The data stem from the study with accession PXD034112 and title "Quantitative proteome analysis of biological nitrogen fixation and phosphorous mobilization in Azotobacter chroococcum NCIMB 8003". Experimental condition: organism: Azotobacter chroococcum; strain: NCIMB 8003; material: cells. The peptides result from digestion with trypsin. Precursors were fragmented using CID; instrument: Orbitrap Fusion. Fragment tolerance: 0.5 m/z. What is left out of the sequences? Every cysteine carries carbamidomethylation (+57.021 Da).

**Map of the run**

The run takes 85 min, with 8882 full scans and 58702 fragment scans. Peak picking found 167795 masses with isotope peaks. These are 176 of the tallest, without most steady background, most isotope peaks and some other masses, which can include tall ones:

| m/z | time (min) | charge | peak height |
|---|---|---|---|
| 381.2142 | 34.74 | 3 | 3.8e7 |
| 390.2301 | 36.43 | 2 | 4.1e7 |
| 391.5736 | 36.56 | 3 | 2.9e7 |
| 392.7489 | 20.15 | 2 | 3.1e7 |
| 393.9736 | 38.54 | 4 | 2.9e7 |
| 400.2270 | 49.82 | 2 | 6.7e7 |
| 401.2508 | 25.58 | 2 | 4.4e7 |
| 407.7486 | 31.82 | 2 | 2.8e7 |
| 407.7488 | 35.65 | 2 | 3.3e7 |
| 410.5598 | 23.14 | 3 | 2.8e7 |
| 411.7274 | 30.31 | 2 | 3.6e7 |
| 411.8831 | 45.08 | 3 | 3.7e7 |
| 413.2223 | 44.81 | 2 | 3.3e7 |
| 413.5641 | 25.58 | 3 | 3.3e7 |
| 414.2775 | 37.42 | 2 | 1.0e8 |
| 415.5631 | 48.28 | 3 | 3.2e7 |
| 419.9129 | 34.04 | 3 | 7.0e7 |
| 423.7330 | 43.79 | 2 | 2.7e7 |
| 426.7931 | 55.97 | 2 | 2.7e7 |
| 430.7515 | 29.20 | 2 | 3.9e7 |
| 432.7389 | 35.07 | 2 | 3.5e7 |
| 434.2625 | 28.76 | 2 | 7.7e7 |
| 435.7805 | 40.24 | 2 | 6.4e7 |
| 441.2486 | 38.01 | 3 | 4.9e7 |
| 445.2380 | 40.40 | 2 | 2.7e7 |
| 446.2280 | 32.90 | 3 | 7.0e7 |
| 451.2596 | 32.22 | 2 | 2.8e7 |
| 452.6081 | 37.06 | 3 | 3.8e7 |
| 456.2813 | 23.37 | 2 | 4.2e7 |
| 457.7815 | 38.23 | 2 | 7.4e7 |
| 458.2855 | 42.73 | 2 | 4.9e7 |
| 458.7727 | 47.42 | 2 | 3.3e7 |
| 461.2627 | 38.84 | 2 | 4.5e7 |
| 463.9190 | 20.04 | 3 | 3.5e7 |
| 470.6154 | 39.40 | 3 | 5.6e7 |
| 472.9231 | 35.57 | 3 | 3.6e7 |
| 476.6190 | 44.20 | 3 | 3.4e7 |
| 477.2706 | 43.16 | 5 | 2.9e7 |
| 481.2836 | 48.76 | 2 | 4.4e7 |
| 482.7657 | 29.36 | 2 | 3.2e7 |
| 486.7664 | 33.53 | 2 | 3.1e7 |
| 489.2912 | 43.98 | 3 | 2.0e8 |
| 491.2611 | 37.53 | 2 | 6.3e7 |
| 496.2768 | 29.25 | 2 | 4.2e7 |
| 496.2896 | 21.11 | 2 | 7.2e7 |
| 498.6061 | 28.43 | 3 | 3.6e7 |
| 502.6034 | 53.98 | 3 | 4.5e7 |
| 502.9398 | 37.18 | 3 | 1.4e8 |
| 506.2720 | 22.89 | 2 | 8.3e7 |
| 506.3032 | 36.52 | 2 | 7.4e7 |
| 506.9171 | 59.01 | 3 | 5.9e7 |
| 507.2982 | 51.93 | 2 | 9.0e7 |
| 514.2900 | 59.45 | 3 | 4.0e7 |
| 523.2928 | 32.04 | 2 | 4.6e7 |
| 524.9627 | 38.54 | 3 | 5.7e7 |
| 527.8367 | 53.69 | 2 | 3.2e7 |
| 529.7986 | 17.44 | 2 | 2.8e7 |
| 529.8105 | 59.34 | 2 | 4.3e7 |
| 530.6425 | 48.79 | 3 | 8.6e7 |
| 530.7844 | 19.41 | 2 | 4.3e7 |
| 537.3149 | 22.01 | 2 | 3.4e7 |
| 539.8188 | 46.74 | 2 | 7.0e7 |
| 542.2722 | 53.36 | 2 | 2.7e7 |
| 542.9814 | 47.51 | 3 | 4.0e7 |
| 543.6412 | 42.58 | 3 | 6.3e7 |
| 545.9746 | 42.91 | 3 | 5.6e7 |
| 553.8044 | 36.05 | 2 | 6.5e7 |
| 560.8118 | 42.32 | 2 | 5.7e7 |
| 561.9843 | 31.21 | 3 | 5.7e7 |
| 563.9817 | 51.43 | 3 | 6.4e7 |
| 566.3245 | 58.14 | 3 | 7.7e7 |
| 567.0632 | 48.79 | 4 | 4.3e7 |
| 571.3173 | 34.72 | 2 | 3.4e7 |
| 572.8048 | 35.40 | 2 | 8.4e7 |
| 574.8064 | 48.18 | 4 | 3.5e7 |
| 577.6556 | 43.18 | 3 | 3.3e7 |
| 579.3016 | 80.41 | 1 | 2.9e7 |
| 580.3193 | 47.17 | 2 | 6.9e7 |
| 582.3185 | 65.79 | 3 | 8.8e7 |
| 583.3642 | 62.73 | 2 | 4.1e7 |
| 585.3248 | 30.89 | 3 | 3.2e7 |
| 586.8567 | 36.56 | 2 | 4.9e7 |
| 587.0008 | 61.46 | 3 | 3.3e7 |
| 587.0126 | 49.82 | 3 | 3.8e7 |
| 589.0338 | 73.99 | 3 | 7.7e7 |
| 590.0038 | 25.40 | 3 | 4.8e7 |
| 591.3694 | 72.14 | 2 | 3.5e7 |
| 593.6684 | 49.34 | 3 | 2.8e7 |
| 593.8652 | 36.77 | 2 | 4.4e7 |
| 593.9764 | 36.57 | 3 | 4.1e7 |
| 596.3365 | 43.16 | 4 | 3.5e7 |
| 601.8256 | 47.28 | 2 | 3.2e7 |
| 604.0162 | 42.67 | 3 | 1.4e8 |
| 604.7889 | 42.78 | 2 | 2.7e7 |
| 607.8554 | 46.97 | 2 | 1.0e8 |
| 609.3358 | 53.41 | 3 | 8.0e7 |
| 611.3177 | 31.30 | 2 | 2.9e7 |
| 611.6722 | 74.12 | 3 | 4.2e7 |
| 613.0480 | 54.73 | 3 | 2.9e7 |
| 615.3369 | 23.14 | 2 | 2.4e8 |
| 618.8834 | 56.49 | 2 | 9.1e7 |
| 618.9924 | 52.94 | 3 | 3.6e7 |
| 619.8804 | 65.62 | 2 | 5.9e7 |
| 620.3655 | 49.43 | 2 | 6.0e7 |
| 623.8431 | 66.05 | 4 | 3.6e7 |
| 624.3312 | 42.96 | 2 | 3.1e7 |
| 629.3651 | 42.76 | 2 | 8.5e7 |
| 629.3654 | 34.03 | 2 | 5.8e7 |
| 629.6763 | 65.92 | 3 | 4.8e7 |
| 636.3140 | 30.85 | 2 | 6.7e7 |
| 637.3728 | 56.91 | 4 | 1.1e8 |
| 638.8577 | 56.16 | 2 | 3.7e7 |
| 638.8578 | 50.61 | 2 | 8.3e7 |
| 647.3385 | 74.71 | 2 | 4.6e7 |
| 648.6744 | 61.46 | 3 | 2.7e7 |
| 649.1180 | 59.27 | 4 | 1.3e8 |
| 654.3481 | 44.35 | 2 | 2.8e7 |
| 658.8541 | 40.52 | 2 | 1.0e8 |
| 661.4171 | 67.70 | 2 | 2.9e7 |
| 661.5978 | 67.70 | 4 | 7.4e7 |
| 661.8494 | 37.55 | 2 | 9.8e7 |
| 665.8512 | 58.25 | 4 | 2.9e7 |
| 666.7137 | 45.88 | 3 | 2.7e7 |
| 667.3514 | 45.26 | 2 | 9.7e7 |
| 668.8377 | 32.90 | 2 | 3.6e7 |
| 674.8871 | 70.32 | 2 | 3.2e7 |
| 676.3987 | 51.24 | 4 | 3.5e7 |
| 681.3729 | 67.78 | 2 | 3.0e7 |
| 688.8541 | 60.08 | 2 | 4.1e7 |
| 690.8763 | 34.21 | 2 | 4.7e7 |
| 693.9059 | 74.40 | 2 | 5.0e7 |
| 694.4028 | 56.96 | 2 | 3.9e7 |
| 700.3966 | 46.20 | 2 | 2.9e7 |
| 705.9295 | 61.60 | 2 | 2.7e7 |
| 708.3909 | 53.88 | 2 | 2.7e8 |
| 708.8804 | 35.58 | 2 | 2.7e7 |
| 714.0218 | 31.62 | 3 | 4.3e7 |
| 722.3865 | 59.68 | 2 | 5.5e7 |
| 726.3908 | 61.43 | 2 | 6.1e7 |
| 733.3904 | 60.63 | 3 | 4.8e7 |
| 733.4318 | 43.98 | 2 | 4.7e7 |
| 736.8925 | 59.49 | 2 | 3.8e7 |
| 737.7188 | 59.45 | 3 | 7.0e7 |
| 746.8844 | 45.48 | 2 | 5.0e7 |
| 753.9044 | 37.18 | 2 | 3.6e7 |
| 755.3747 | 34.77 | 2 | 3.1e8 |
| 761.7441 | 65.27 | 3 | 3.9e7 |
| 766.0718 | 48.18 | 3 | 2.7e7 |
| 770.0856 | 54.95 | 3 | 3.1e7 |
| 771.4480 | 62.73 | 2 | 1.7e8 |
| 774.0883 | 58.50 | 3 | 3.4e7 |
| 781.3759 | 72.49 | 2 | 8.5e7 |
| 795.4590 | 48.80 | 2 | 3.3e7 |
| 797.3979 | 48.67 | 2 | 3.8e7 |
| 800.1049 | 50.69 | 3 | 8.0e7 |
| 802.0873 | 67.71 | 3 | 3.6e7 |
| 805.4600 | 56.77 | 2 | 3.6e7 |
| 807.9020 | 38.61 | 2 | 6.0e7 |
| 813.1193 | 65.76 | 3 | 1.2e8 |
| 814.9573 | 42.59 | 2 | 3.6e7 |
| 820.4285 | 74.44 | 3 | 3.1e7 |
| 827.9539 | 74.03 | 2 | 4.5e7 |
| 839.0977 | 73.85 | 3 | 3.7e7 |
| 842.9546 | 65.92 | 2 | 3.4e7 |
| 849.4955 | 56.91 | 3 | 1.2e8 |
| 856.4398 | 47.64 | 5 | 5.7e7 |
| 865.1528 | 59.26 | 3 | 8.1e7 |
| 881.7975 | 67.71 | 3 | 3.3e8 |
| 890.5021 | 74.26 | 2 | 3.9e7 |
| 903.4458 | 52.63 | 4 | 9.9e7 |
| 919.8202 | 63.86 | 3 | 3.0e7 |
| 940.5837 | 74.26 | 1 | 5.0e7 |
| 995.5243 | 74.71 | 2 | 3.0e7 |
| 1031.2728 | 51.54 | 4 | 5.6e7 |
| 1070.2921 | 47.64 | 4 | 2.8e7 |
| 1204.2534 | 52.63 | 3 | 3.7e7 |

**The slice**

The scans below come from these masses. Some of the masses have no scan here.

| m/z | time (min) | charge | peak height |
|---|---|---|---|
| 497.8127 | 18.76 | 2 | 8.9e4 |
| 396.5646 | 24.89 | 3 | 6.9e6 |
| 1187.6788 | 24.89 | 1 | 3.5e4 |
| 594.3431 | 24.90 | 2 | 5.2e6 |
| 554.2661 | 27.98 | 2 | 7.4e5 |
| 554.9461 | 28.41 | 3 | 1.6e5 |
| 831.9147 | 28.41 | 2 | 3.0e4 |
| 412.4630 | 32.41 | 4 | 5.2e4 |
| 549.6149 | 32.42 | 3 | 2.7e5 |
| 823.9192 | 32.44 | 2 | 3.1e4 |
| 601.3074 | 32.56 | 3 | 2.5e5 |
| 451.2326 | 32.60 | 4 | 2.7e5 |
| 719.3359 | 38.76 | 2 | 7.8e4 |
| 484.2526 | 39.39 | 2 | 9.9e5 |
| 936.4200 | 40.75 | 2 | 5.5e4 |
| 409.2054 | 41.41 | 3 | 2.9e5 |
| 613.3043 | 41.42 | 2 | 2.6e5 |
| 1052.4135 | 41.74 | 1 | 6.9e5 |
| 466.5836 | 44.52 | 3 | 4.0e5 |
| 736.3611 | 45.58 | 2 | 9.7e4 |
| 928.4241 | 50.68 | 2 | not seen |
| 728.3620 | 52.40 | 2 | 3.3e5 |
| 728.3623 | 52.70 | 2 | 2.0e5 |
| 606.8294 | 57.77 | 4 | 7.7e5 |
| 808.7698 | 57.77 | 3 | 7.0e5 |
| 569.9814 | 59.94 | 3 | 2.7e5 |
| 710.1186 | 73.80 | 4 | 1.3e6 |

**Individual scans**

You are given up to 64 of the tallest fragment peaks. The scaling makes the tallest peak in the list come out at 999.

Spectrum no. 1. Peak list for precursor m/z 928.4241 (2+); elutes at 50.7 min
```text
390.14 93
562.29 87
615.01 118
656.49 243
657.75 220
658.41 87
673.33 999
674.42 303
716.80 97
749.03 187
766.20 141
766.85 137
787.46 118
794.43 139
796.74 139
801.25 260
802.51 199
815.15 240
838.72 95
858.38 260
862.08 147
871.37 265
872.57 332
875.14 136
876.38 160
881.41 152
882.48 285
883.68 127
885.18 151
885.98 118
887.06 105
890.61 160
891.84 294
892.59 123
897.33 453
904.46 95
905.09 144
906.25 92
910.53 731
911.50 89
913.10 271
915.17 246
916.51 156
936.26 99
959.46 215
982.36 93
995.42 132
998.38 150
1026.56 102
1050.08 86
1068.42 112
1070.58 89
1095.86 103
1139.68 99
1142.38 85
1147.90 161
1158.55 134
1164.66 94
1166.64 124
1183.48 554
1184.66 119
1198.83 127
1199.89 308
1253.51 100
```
Identified fragments:
673.33 → y7
1183.48 → b11
897.33 → b8
674.42 → y7 isotope
801.25 → y8
858.38 → y9
959.46 → y10
998.38 → b9
766.20 → b7
1184.66 → b11 isotope
1253.51 → y12
390.14 → y4
Peptide: SDDVEGYMTGQPSVGTGR (0.90)

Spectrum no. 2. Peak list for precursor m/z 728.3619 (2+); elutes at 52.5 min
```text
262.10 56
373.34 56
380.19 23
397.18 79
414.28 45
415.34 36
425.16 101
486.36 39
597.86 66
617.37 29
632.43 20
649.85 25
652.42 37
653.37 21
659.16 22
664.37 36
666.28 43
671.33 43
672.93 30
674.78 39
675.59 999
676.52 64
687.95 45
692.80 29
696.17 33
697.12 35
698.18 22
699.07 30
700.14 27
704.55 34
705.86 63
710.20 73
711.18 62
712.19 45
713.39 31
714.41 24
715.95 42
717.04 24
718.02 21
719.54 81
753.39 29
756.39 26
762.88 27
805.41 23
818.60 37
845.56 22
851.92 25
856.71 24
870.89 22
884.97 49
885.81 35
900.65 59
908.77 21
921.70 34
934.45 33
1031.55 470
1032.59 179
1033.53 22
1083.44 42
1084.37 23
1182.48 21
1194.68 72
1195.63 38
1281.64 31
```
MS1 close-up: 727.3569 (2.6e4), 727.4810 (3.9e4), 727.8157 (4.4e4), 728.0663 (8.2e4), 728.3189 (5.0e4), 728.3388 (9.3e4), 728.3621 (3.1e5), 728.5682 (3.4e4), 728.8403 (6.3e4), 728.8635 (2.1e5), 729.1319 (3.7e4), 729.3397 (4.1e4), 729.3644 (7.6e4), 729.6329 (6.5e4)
Identified fragments:
1031.55 → y9
1032.59 → y9 isotope
425.16 → b4
719.54 → p-H2O 2+
397.18 → a4
1194.68 → y10
597.86 → y10 2+
373.34 → y3
262.10 → b3
671.33 → y11 2+
1083.44 → b10
486.36 → y4
1195.63 → y10 isotope
934.45 → y8
1281.64 → b12
617.37 → y5
1084.37 → b10 isotope
805.41 → y7
1182.48 → b11
Peptide: GGM(+15.99)YPETSMIVVR (0.99)

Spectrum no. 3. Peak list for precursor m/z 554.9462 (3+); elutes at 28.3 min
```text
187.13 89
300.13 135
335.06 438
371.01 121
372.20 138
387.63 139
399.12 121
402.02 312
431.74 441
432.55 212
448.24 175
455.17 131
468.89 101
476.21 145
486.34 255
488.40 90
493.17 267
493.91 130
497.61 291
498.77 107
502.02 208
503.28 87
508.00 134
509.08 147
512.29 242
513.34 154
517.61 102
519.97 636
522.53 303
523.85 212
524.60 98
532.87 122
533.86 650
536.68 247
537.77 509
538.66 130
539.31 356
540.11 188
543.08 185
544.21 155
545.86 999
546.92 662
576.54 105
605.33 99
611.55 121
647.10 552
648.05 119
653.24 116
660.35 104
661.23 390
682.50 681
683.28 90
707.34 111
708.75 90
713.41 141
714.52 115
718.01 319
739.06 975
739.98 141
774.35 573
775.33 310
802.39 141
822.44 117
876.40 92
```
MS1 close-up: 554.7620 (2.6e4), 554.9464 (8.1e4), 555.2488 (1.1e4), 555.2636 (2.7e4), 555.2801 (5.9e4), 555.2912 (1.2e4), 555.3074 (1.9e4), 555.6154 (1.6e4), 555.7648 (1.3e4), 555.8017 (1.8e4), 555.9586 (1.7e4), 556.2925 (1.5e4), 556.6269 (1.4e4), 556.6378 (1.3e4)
Identified fragments:
739.06 → y12 2+
682.50 → y11 2+
647.10 → y10 2+
431.74 → y10 3+
512.29 → y4
713.41 → b7
300.13 → b3
611.55 → y9 2+
399.12 → y3
822.44 → y6
576.54 → b10 2+
187.13 → b2
Peptide: GELAARDQYM(+15.99)LHSR (0.99)

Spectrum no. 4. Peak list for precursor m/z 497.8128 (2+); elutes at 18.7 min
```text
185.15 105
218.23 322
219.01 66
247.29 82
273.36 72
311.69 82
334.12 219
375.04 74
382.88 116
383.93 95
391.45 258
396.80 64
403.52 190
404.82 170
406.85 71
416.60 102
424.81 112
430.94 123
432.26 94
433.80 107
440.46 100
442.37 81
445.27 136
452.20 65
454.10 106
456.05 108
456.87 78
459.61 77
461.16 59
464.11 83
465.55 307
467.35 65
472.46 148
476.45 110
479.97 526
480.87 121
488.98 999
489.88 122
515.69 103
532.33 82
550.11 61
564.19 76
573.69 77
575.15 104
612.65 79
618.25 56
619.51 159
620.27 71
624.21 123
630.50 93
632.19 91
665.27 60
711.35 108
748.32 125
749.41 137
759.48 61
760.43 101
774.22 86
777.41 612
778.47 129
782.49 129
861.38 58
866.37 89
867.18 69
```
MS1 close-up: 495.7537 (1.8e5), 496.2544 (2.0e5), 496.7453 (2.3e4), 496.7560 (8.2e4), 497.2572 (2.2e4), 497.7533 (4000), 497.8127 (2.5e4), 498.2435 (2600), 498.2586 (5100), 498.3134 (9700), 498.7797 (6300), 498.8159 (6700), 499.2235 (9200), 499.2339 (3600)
Identified fragments:
488.98 → p-H2O 2+
777.41 → b7
218.23 → y2
782.49 → y7
778.47 → b7 isotope
711.35 → y6
185.15 → a2
760.43 → b7-NH3
759.48 → b7-H2O
461.16 → y4
Peptide: IVAHIKDAK (0.55)

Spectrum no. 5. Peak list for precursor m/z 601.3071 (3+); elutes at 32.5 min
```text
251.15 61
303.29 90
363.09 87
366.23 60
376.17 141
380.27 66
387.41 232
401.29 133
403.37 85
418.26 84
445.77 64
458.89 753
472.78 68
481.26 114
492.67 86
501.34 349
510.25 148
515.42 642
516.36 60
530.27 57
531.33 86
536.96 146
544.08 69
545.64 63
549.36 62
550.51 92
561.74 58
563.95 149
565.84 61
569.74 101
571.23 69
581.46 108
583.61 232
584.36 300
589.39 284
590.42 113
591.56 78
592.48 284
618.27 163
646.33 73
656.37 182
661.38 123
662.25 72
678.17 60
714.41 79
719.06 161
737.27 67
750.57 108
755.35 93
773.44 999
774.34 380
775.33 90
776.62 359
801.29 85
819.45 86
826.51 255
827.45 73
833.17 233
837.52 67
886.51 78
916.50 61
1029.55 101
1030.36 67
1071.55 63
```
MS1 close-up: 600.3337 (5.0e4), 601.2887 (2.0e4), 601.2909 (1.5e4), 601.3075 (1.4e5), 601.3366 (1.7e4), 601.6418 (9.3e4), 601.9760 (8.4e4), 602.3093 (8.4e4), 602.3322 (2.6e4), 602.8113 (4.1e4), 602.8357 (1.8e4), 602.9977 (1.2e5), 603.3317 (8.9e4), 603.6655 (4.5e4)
Identified fragments:
773.44 → y6
458.89 → b8 2+
515.42 → b9 2+
774.34 → y6 isotope
776.62 → y13 2+
833.17 → y14 2+
387.41 → y6 2+
618.27 → b5
719.06 → y12 2+
563.95 → b10 2+
401.29 → y3-NH3
661.38 → y11 2+
481.26 → b4
750.57 → b13 2+
1029.55 → b9
755.35 → y6-H2O
303.29 → y2
819.45 → b14-H2O 2+
418.26 → y3
886.51 → y7
1030.36 → b9 isotope
1071.55 → y9
251.15 → b2
916.50 → b8
366.23 → b3
530.27 → y4-NH3
Peptide: HLDDHLGQLPEEDRK (0.99)

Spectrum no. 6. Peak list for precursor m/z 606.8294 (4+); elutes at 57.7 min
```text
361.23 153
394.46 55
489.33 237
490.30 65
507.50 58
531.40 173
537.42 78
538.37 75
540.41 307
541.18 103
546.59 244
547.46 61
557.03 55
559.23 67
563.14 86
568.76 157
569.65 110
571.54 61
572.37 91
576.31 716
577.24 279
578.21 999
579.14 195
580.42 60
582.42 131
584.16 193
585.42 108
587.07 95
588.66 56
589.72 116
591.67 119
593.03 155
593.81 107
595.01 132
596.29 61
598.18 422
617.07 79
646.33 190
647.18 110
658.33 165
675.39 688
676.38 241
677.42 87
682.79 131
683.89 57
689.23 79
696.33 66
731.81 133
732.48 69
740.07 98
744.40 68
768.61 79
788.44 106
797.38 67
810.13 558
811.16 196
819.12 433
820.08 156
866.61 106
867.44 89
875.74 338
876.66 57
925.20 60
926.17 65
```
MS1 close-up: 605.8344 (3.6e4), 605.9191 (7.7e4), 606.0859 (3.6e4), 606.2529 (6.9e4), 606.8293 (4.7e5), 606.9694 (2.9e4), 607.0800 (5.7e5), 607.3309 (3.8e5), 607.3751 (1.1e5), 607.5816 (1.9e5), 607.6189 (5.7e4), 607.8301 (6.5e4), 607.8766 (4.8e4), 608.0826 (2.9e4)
Identified fragments:
576.31 → y5
675.39 → y6
810.13 → b16-H2O 2+
819.12 → b16 2+
875.74 → b17 2+
577.24 → y5 isotope
676.38 → y6 isotope
489.33 → y4
531.40 → y10 2+
361.23 → y3
582.42 → b11 2+
866.61 → b17-H2O 2+
788.44 → y7
740.07 → b14 2+
768.61 → b15 2+
490.30 → y4 isotope
925.20 → b18 2+
Peptide: AHLRLPVASFAEADGTLVSQEGR (0.99)

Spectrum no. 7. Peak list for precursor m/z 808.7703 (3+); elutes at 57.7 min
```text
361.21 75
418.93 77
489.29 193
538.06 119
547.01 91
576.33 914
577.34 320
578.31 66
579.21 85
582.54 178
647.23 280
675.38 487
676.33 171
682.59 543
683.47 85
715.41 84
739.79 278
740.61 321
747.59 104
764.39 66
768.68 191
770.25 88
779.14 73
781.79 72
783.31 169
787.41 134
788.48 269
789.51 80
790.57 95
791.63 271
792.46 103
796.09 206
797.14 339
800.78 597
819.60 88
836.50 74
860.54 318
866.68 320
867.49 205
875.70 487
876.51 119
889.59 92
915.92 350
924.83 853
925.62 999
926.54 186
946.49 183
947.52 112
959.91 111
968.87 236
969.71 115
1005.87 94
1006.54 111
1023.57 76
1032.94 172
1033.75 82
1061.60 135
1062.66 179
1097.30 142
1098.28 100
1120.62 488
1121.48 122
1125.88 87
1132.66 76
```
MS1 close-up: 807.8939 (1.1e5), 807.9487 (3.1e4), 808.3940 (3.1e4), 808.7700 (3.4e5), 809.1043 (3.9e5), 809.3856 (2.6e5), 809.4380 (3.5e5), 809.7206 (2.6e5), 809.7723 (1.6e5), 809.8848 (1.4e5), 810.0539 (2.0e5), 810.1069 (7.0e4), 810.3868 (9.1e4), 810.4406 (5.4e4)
The same neutral mass as scan 6, at another charge and at about the same time. Recurring here: that scan's b15 2+, b17 2+, b18 2+, y3, y4, y5, y6 and y7.
Identified fragments:
576.33 → y5
924.83 → b18 2+
682.59 → b13 2+
675.38 → y6
875.70 → b17 2+
740.61 → y14 2+
577.34 → y5 isotope
866.68 → b17-H2O 2+
647.23 → b12 2+
788.48 → y7
968.87 → b19 2+
489.29 → y4
768.68 → b15 2+
946.49 → y9
582.54 → b11 2+
1032.94 → b20 2+
676.33 → y6 isotope
1097.30 → b21 2+
1061.60 → y10
947.52 → y9 isotope
889.59 → y8
547.01 → b10 2+
819.60 → y16 2+
1125.88 → b22 2+
789.51 → y7 isotope
1132.66 → y11
1023.57 → b20-H2O 2+
361.21 → y3
Peptide: AHLRLPVASFAEADGTLVSQEGR (0.99)

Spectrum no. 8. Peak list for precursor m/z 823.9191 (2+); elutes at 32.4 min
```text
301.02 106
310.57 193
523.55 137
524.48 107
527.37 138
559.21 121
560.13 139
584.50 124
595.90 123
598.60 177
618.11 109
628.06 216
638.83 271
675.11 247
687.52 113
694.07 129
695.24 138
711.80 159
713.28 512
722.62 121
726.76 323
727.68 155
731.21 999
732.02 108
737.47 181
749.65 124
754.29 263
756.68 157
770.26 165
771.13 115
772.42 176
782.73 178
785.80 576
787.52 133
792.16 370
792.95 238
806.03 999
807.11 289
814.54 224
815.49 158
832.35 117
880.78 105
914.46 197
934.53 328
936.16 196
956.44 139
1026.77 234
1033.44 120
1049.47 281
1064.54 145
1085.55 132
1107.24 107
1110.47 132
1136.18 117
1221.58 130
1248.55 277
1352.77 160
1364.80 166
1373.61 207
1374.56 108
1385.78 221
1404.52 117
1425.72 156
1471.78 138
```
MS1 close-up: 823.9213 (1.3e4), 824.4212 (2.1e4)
Against scan 3, the neutral mass is about 15.99 Da lighter. Shared peaks include that scan's b7. Shifted by that mass, divided by the ion's charge: that scan's y10 2+ to 638.83, y12 2+ to 731.21.
Identified fragments:
731.21 → y12 2+
713.28 → b7
934.53 → y7
1049.47 → y8
1248.55 → b11
638.83 → y10 2+
1385.78 → b12
695.24 → b7-H2O
Peptide: GELAARDQYMLHSR (0.95)

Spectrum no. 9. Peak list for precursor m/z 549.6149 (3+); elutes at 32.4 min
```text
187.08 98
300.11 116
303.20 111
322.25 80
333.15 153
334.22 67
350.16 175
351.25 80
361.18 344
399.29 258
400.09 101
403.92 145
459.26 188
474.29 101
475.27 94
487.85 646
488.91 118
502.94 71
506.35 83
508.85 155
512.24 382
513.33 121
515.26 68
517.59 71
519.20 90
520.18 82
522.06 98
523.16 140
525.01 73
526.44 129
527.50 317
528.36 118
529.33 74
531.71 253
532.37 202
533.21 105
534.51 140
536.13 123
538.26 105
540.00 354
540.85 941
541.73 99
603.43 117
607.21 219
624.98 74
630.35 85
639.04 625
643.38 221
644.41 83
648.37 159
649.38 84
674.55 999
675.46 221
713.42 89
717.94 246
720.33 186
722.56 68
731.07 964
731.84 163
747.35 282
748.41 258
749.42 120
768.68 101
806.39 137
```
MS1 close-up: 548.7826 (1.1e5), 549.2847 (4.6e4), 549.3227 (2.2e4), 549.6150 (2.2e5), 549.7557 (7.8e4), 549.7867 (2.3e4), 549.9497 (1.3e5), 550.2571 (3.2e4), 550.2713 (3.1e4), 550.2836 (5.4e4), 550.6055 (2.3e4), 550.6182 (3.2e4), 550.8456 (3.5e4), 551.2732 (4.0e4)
The same neutral mass as scan 8, at another charge and at about the same time. Recurring here: that scan's b7, y10 2+ and y12 2+.
Identified fragments:
674.55 → y11 2+
731.07 → y12 2+
487.85 → y12 3+
639.04 → y10 2+
512.24 → y4
399.29 → y3
643.38 → y5
403.92 → y6 2+
806.39 → y6
513.33 → y4 isotope
603.43 → y9 2+
300.11 → b3
187.08 → b2
713.42 → b7
644.41 → y5 isotope
624.98 → b11 2+
502.94 → b9 2+
Peptide: GELAARDQYMLHSR (0.99)

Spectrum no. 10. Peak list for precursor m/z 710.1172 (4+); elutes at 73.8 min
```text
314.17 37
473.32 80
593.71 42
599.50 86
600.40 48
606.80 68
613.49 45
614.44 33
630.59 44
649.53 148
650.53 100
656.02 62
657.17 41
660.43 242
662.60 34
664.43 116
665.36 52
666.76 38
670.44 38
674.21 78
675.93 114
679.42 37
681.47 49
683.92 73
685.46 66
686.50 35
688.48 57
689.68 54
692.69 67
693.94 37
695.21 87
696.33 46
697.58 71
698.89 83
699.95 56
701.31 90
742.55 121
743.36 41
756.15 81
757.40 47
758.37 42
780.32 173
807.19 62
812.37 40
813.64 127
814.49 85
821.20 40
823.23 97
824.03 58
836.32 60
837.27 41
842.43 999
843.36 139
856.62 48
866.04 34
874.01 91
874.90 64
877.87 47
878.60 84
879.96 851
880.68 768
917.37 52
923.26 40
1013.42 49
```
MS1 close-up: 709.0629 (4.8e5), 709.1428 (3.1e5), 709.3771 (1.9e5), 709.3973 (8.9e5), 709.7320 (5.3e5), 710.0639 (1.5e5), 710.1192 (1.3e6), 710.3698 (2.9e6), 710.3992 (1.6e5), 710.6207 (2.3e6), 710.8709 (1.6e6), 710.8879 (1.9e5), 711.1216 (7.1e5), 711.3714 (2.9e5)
Identified fragments:
842.43 → y22 3+
879.96 → y23 3+
780.32 → y20 3+
813.64 → y14 2+
742.55 → y19 3+
664.43 → b12 2+
823.23 → y21 3+ or b8-NH3
599.50 → y10 2+
756.15 → y13 2+
473.32 → y4
685.46 → y6
314.17 → b3
686.50 → y6 isotope
Peptide: AEIGELARNEEDVLTYAMFPDIGRK (0.99)

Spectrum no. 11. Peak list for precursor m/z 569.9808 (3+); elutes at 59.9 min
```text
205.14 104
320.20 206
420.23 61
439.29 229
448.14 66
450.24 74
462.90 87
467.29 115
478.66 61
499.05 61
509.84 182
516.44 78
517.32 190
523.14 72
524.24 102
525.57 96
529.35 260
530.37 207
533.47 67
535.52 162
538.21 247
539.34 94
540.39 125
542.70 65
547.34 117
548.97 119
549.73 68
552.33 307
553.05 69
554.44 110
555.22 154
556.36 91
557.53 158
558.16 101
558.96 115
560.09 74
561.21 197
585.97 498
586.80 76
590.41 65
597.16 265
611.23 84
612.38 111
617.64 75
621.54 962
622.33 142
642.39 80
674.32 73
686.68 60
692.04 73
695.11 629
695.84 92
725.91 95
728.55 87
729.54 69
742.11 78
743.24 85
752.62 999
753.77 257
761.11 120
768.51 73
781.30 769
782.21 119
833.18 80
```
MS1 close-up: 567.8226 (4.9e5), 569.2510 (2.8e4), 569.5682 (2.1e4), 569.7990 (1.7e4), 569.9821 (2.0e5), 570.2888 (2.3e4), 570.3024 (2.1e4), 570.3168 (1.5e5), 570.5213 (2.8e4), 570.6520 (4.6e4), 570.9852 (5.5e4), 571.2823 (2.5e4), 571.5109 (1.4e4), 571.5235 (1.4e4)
Identified fragments:
752.62 → y14 2+
621.54 → y12 2+
781.30 → y15 2+
695.11 → y13 2+
585.97 → y11 2+
529.35 → y5
538.21 → b5
320.20 → b3
535.52 → y10 2+
467.29 → b4
205.14 → b2
539.34 → b5 isotope
728.55 → y7
590.41 → b11 2+
Peptide: FGDFATLVEAKPVTGR (0.99)

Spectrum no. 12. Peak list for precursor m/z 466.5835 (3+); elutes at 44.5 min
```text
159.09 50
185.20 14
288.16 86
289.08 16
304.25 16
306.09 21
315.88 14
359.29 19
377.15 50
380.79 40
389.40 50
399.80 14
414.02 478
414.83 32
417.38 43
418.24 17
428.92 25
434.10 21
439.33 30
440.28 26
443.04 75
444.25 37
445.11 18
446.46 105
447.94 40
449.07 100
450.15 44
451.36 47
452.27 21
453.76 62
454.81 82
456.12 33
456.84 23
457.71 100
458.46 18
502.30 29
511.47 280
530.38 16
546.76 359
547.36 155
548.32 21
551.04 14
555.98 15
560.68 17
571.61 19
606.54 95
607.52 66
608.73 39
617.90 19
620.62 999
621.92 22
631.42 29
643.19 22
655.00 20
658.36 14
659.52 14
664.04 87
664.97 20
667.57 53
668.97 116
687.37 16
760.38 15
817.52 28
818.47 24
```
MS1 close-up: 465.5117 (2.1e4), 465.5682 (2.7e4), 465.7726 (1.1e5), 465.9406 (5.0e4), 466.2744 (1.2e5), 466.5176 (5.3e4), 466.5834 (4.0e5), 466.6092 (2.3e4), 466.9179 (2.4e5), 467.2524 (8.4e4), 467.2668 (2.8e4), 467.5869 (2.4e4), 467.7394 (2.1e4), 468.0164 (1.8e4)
Identified fragments:
620.62 → y11 2+
414.02 → y11 3+
546.76 → y10 2+
511.47 → y9 2+
664.04 → y12 2+
288.16 → b3-H2O
453.76 → y8 2+
159.09 → b2
377.15 → b4
306.09 → b3
Peptide: ASFADQGFLKGTR (0.99)

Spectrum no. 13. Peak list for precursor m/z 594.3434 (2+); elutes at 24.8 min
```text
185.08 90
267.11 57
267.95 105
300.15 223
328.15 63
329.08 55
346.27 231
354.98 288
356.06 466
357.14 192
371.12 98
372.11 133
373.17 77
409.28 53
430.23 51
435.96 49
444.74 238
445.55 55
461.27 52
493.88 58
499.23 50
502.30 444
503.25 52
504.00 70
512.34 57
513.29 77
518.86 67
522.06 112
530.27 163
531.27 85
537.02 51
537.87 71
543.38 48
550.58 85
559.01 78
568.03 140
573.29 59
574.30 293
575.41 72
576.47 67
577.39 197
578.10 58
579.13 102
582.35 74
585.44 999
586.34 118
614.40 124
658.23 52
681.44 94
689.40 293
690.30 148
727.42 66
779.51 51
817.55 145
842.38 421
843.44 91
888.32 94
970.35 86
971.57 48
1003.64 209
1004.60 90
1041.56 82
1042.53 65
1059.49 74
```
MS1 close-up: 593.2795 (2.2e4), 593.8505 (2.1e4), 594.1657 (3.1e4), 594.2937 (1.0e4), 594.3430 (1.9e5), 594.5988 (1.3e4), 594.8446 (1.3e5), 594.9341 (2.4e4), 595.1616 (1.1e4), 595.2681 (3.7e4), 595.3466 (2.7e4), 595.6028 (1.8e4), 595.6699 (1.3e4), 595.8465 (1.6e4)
Identified fragments:
585.44 → p-H2O 2+
502.30 → y9 2+
842.38 → b8
689.40 → y6
574.30 → y5
444.74 → y8 2+
346.27 → y3
300.15 → b3
1003.64 → y9
690.30 → y6 isotope
817.55 → y7
614.40 → b6
371.12 → b4
888.32 → y8
843.44 → b8 isotope
185.08 → b2
1004.60 → y9 isotope
970.35 → b9
1041.56 → b10
559.01 → y10 2+
575.41 → y5 isotope
727.42 → b7
1042.53 → b10 isotope
409.28 → y7 2+
461.27 → y4
499.23 → b5
Peptide: AIDAKDLDKAK (0.99)

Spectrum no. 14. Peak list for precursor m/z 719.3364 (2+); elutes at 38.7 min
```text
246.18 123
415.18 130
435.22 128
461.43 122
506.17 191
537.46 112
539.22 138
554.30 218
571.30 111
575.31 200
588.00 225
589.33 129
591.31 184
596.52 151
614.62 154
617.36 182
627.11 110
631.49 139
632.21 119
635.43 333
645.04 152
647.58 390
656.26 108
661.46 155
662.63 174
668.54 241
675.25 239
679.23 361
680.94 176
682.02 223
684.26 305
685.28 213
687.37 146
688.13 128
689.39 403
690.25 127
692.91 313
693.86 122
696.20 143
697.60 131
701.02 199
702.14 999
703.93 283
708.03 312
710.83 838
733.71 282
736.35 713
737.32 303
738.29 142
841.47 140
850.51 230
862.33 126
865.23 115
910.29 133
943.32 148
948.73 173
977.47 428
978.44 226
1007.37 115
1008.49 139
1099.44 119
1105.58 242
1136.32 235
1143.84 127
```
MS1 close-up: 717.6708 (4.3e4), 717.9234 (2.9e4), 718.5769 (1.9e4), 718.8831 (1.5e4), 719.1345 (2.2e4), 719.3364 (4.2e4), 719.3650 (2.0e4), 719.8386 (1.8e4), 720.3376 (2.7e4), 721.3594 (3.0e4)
Identified fragments:
736.35 → y6
977.47 → y8
635.43 → y5
684.26 → b6-H2O
737.32 → y6 isotope
1105.58 → y9
978.44 → y8 isotope
506.17 → y4
589.33 → b5
435.22 → y3
246.18 → b2
571.30 → b5-H2O
Peptide: MNSQQITEAEMR (0.99)

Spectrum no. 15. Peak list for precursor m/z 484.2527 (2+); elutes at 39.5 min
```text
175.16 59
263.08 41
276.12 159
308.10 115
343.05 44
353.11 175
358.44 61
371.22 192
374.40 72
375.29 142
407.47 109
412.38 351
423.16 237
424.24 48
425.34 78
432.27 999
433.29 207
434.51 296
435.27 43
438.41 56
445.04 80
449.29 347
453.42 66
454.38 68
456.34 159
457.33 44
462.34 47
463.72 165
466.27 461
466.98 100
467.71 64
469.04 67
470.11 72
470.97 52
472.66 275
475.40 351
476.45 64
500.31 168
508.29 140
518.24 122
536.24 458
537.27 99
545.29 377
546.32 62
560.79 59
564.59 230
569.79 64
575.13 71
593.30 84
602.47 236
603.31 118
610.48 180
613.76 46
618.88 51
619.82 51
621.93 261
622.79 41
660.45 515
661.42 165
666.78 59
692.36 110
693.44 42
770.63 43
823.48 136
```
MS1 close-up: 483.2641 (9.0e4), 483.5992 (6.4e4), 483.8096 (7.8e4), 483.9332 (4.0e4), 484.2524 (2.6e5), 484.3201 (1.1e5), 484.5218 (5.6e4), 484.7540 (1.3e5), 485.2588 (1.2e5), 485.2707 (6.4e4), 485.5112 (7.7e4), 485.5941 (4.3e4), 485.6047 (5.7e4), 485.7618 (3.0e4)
Identified fragments:
432.27 → y4
660.45 → y6
536.24 → b5
545.29 → y5
412.38 → y7 2+
475.40 → p-H2O 2+
423.16 → b4
433.29 → y4 isotope
661.42 → y6 isotope
276.12 → y2
375.29 → y3
508.29 → a5
823.48 → y7
518.24 → b5-H2O
308.10 → b3
692.36 → b7
537.27 → b5 isotope
593.30 → b6
546.32 → y5 isotope
175.16 → y1
424.24 → b4 isotope
693.44 → b7 isotope
Peptide: SGYDLGVTR (0.99)

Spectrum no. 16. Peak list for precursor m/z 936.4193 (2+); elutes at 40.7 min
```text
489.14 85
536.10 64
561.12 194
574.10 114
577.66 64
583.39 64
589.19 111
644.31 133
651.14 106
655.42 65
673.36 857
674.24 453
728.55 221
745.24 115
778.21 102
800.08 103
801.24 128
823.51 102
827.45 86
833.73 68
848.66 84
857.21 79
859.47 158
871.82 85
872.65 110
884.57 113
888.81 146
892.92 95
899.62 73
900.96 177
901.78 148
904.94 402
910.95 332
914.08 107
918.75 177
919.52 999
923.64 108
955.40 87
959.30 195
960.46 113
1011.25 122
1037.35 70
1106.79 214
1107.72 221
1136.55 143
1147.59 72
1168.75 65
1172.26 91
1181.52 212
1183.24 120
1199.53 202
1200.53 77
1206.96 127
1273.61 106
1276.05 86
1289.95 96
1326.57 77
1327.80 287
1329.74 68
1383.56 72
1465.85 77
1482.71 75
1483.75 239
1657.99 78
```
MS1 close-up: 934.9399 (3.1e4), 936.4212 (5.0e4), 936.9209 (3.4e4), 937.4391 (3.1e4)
Against scan 1, this peptide measures about 15.99 Da heavier. The peaks in common include scan 1's y7, y8 and y10. Moved by the same mass: that scan's b11 to 1199.53.
Identified fragments:
673.36 → y7
674.24 → y7 isotope
728.55 → y14 2+
1181.52 → b11-H2O
1199.53 → b11
959.30 → y10
801.24 → y8
960.46 → y10 isotope
892.92 → y17 2+
489.14 → y5
1326.57 → y13
1200.53 → b11 isotope
1482.71 → b14
1383.56 → b13
655.42 → y7-H2O
Peptide: SDDVEGYM(+15.99)TGQPSVGTGR (0.99)

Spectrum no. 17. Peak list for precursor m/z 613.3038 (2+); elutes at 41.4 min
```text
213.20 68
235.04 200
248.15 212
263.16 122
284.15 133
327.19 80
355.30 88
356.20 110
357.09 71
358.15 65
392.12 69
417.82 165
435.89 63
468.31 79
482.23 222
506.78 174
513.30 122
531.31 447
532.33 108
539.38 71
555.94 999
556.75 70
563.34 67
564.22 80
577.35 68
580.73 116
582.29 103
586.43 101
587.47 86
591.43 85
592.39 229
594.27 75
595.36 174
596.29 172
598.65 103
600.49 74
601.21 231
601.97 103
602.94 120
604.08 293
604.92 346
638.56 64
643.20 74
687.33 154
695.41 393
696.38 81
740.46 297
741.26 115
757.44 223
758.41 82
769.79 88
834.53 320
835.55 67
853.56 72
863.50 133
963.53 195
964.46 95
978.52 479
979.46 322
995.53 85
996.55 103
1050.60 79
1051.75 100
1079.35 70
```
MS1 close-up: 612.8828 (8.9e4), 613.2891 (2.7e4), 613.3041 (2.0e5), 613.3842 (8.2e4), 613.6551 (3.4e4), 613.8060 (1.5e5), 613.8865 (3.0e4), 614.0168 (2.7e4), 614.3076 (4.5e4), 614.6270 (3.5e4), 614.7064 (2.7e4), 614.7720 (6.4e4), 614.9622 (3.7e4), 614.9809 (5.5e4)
Identified fragments:
555.94 → y9 2+
978.52 → b8
531.31 → y5
695.41 → b5
979.46 → b8 isotope
834.53 → y7
482.23 → y8 2+
248.15 → y2
963.53 → y8
417.82 → y7 2+
687.33 → y6
513.30 → y5-H2O
263.16 → b2
532.33 → y5 isotope
964.46 → y8 isotope
696.38 → b5 isotope
539.38 → b4
392.12 → b3
835.55 → y7 isotope
Peptide: DFEFRPGETK (0.98)

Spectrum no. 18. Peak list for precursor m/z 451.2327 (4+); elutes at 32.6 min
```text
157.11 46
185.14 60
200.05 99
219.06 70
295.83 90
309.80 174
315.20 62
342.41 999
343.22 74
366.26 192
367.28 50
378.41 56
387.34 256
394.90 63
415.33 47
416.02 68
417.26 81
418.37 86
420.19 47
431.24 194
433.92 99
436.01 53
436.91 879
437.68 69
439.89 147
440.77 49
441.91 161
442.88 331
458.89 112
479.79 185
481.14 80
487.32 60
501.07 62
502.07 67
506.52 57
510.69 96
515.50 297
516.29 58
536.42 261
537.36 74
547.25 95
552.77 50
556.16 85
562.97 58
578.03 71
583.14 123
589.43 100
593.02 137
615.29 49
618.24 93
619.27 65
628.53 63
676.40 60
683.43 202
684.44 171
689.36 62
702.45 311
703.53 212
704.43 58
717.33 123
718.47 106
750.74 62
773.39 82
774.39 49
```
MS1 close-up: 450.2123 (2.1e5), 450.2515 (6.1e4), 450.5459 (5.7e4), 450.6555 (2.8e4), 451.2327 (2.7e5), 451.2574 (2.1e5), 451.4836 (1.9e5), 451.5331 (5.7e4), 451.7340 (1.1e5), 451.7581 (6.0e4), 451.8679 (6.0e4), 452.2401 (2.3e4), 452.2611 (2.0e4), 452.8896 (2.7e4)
Same neutral mass as scan 5, at another charge and at about the same time. Recurring here: that scan's b4, b5, b8 2+, b9 2+, y3, y6 and y6 2+.
Identified fragments:
515.50 → b9 2+
536.42 → y9 2+
387.34 → y6 2+
366.26 → b3 or b6 2+
479.79 → y12 3+
309.80 → b5 2+
593.02 → y10 2+
458.89 → b8 2+
547.25 → y4
618.24 → b5
418.37 → y3
773.39 → y6
481.14 → b4
394.90 → b7 2+
628.53 → b11 2+
676.40 → y5
774.39 → y6 isotope
Peptide: HLDDHLGQLPEEDRK (0.99)

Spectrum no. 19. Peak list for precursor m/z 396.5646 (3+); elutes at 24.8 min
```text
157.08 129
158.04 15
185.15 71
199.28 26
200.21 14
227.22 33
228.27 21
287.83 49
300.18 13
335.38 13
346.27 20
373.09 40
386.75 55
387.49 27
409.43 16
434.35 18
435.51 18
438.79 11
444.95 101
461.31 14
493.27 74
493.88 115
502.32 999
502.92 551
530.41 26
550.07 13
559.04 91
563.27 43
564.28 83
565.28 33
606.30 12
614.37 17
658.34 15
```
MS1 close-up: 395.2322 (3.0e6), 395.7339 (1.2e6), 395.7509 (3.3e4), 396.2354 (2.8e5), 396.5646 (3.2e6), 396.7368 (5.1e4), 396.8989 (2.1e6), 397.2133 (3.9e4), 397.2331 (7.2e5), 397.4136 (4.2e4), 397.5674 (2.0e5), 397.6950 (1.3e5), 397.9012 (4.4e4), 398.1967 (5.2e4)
The same neutral mass as scan 13, at another charge and at about the same time. The peaks in common include that scan's b2, y8 2+, y9 2+ and y10 2+.
Identified fragments:
502.32 → y9 2+
157.08 → a2
444.95 → y8 2+
559.04 → y10 2+
493.27 → y9-H2O 2+
185.15 → b2
287.83 → y5 2+
373.09 → y10 3+
Peptide: AIDAKDLDKAK (0.99)

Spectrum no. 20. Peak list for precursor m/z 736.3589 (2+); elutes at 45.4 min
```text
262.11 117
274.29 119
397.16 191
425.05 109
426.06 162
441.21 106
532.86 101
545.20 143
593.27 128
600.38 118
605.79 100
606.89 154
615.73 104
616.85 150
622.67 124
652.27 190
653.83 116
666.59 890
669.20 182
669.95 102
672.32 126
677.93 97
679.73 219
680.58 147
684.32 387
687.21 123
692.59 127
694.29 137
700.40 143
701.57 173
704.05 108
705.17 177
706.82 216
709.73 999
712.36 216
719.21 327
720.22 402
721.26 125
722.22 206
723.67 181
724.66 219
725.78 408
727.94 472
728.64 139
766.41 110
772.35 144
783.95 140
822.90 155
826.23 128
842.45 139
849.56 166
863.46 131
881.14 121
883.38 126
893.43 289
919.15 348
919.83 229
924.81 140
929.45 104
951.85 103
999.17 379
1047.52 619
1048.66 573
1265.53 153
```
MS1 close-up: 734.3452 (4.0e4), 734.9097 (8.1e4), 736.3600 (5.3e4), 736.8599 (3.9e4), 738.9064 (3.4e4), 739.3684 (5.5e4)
Against scan 2, the neutral mass is about 15.99 Da heavier. Shared peaks include that scan's b3 and b4. Shifted by that mass, divided by the ion's charge: that scan's y9 to 1047.52, y10 2+ to 605.79.
Identified fragments:
1047.52 → y9
720.22 → y6
397.16 → a4
721.26 → y6 isotope
274.29 → y2
262.11 → b3
425.05 → b4
605.79 → y10 2+
Peptide: GGM(+15.99)YPETSM(+15.99)IVVR (0.90)

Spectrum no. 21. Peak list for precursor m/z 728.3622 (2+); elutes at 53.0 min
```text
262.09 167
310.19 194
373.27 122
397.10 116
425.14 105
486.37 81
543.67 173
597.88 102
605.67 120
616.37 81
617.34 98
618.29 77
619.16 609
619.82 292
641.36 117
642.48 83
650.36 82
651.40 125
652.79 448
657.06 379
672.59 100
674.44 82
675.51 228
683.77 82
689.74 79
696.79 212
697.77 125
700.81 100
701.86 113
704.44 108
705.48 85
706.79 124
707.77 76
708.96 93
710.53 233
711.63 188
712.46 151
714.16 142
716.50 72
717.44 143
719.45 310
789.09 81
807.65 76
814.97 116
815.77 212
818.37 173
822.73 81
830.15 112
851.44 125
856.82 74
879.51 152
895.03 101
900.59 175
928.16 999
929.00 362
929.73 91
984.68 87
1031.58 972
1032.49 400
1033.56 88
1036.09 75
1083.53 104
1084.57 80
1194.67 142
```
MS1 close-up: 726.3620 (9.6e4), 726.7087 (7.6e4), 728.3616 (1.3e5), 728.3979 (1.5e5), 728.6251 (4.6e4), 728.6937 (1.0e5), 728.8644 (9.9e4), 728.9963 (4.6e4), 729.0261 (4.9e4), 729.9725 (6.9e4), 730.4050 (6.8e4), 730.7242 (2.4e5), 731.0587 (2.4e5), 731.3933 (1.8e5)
Same precursor as scan 2. The peaks in common include that scan's b4, b10, y3, y4, y5, y9, y10 and y10 2+.
Identified fragments:
1031.58 → y9
1032.49 → y9 isotope
719.45 → p-H2O 2+
262.09 → b3
1194.67 → y10
651.40 → b6
373.27 → y3
397.10 → a4
704.44 → y6
425.14 → b4
1083.53 → b10
597.88 → y10 2+
617.34 → y5
486.37 → y4
1084.57 → b10 isotope
Peptide: GGM(+15.99)YPETSMIVVR (0.99)

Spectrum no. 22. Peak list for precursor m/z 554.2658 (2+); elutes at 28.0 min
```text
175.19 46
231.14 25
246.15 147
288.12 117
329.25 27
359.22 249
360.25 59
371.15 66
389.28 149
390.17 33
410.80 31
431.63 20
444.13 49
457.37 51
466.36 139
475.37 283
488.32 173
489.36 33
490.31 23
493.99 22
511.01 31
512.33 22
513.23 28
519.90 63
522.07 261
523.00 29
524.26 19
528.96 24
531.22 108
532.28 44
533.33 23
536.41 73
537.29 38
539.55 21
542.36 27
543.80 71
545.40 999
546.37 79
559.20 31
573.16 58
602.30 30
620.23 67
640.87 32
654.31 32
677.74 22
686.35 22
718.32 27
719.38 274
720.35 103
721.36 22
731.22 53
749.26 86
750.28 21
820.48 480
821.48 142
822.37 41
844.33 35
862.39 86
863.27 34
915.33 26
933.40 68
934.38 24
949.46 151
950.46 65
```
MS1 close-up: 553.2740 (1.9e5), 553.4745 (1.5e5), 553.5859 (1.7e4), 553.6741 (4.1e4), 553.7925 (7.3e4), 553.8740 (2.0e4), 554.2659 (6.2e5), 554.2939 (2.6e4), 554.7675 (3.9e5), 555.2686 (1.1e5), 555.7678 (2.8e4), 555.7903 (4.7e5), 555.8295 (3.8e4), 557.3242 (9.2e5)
Identified fragments:
545.40 → p-H2O 2+
820.48 → y7
475.37 → y8 2+
719.38 → y6
359.22 → y3
488.32 → y4
949.46 → y8
389.28 → b4
246.15 → y2
821.48 → y7 isotope
466.36 → y8-H2O 2+
288.12 → b3
531.22 → b5-H2O
720.35 → y6 isotope
862.39 → b8
749.26 → b7
933.40 → b9
620.23 → b6
371.15 → b4-H2O
950.46 → y8 isotope
731.22 → b7-H2O
175.19 → y1
532.28 → b5-H2O isotope
844.33 → b8-H2O
863.27 → b8 isotope
489.36 → y4 isotope
390.17 → b4 isotope
602.30 → b6-H2O
542.36 → y5-NH3
915.33 → b9-H2O
934.38 → b9 isotope
750.28 → b7 isotope
Peptide: SAETCAELAR (0.99)

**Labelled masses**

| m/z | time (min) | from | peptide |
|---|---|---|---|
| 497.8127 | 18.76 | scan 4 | IVAHIKDAK (uncertain) |
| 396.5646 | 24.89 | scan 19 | AIDAKDLDKAK |
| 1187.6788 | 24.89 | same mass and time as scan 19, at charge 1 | AIDAKDLDKAK |
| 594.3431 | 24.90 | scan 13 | AIDAKDLDKAK |
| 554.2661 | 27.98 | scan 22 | SAETCAELAR |
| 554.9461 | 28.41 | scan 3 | GELAARDQYM(+15.99)LHSR |
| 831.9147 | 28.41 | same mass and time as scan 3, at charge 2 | GELAARDQYM(+15.99)LHSR |
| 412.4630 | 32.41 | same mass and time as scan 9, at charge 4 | GELAARDQYMLHSR |
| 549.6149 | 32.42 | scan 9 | GELAARDQYMLHSR |
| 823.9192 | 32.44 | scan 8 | GELAARDQYMLHSR |
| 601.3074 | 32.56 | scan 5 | HLDDHLGQLPEEDRK |
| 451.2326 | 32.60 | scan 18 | HLDDHLGQLPEEDRK |
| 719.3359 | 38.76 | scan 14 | MNSQQITEAEMR |
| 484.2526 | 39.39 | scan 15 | SGYDLGVTR |
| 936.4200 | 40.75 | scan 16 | SDDVEGYM(+15.99)TGQPSVGTGR |
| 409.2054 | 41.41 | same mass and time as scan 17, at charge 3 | DFEFRPGETK |
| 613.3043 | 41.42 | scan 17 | DFEFRPGETK |
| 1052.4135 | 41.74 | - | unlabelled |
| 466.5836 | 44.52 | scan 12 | ASFADQGFLKGTR |
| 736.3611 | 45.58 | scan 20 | GGM(+15.99)YPETSM(+15.99)IVVR |
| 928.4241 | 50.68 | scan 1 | SDDVEGYMTGQPSVGTGR |
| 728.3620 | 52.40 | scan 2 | GGM(+15.99)YPETSMIVVR |
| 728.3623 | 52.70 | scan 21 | GGM(+15.99)YPETSMIVVR |
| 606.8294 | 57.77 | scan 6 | AHLRLPVASFAEADGTLVSQEGR |
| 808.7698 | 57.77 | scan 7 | AHLRLPVASFAEADGTLVSQEGR |
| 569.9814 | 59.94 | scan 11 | FGDFATLVEAKPVTGR |
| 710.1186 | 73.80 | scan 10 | AEIGELARNEEDVLTYAMFPDIGRK |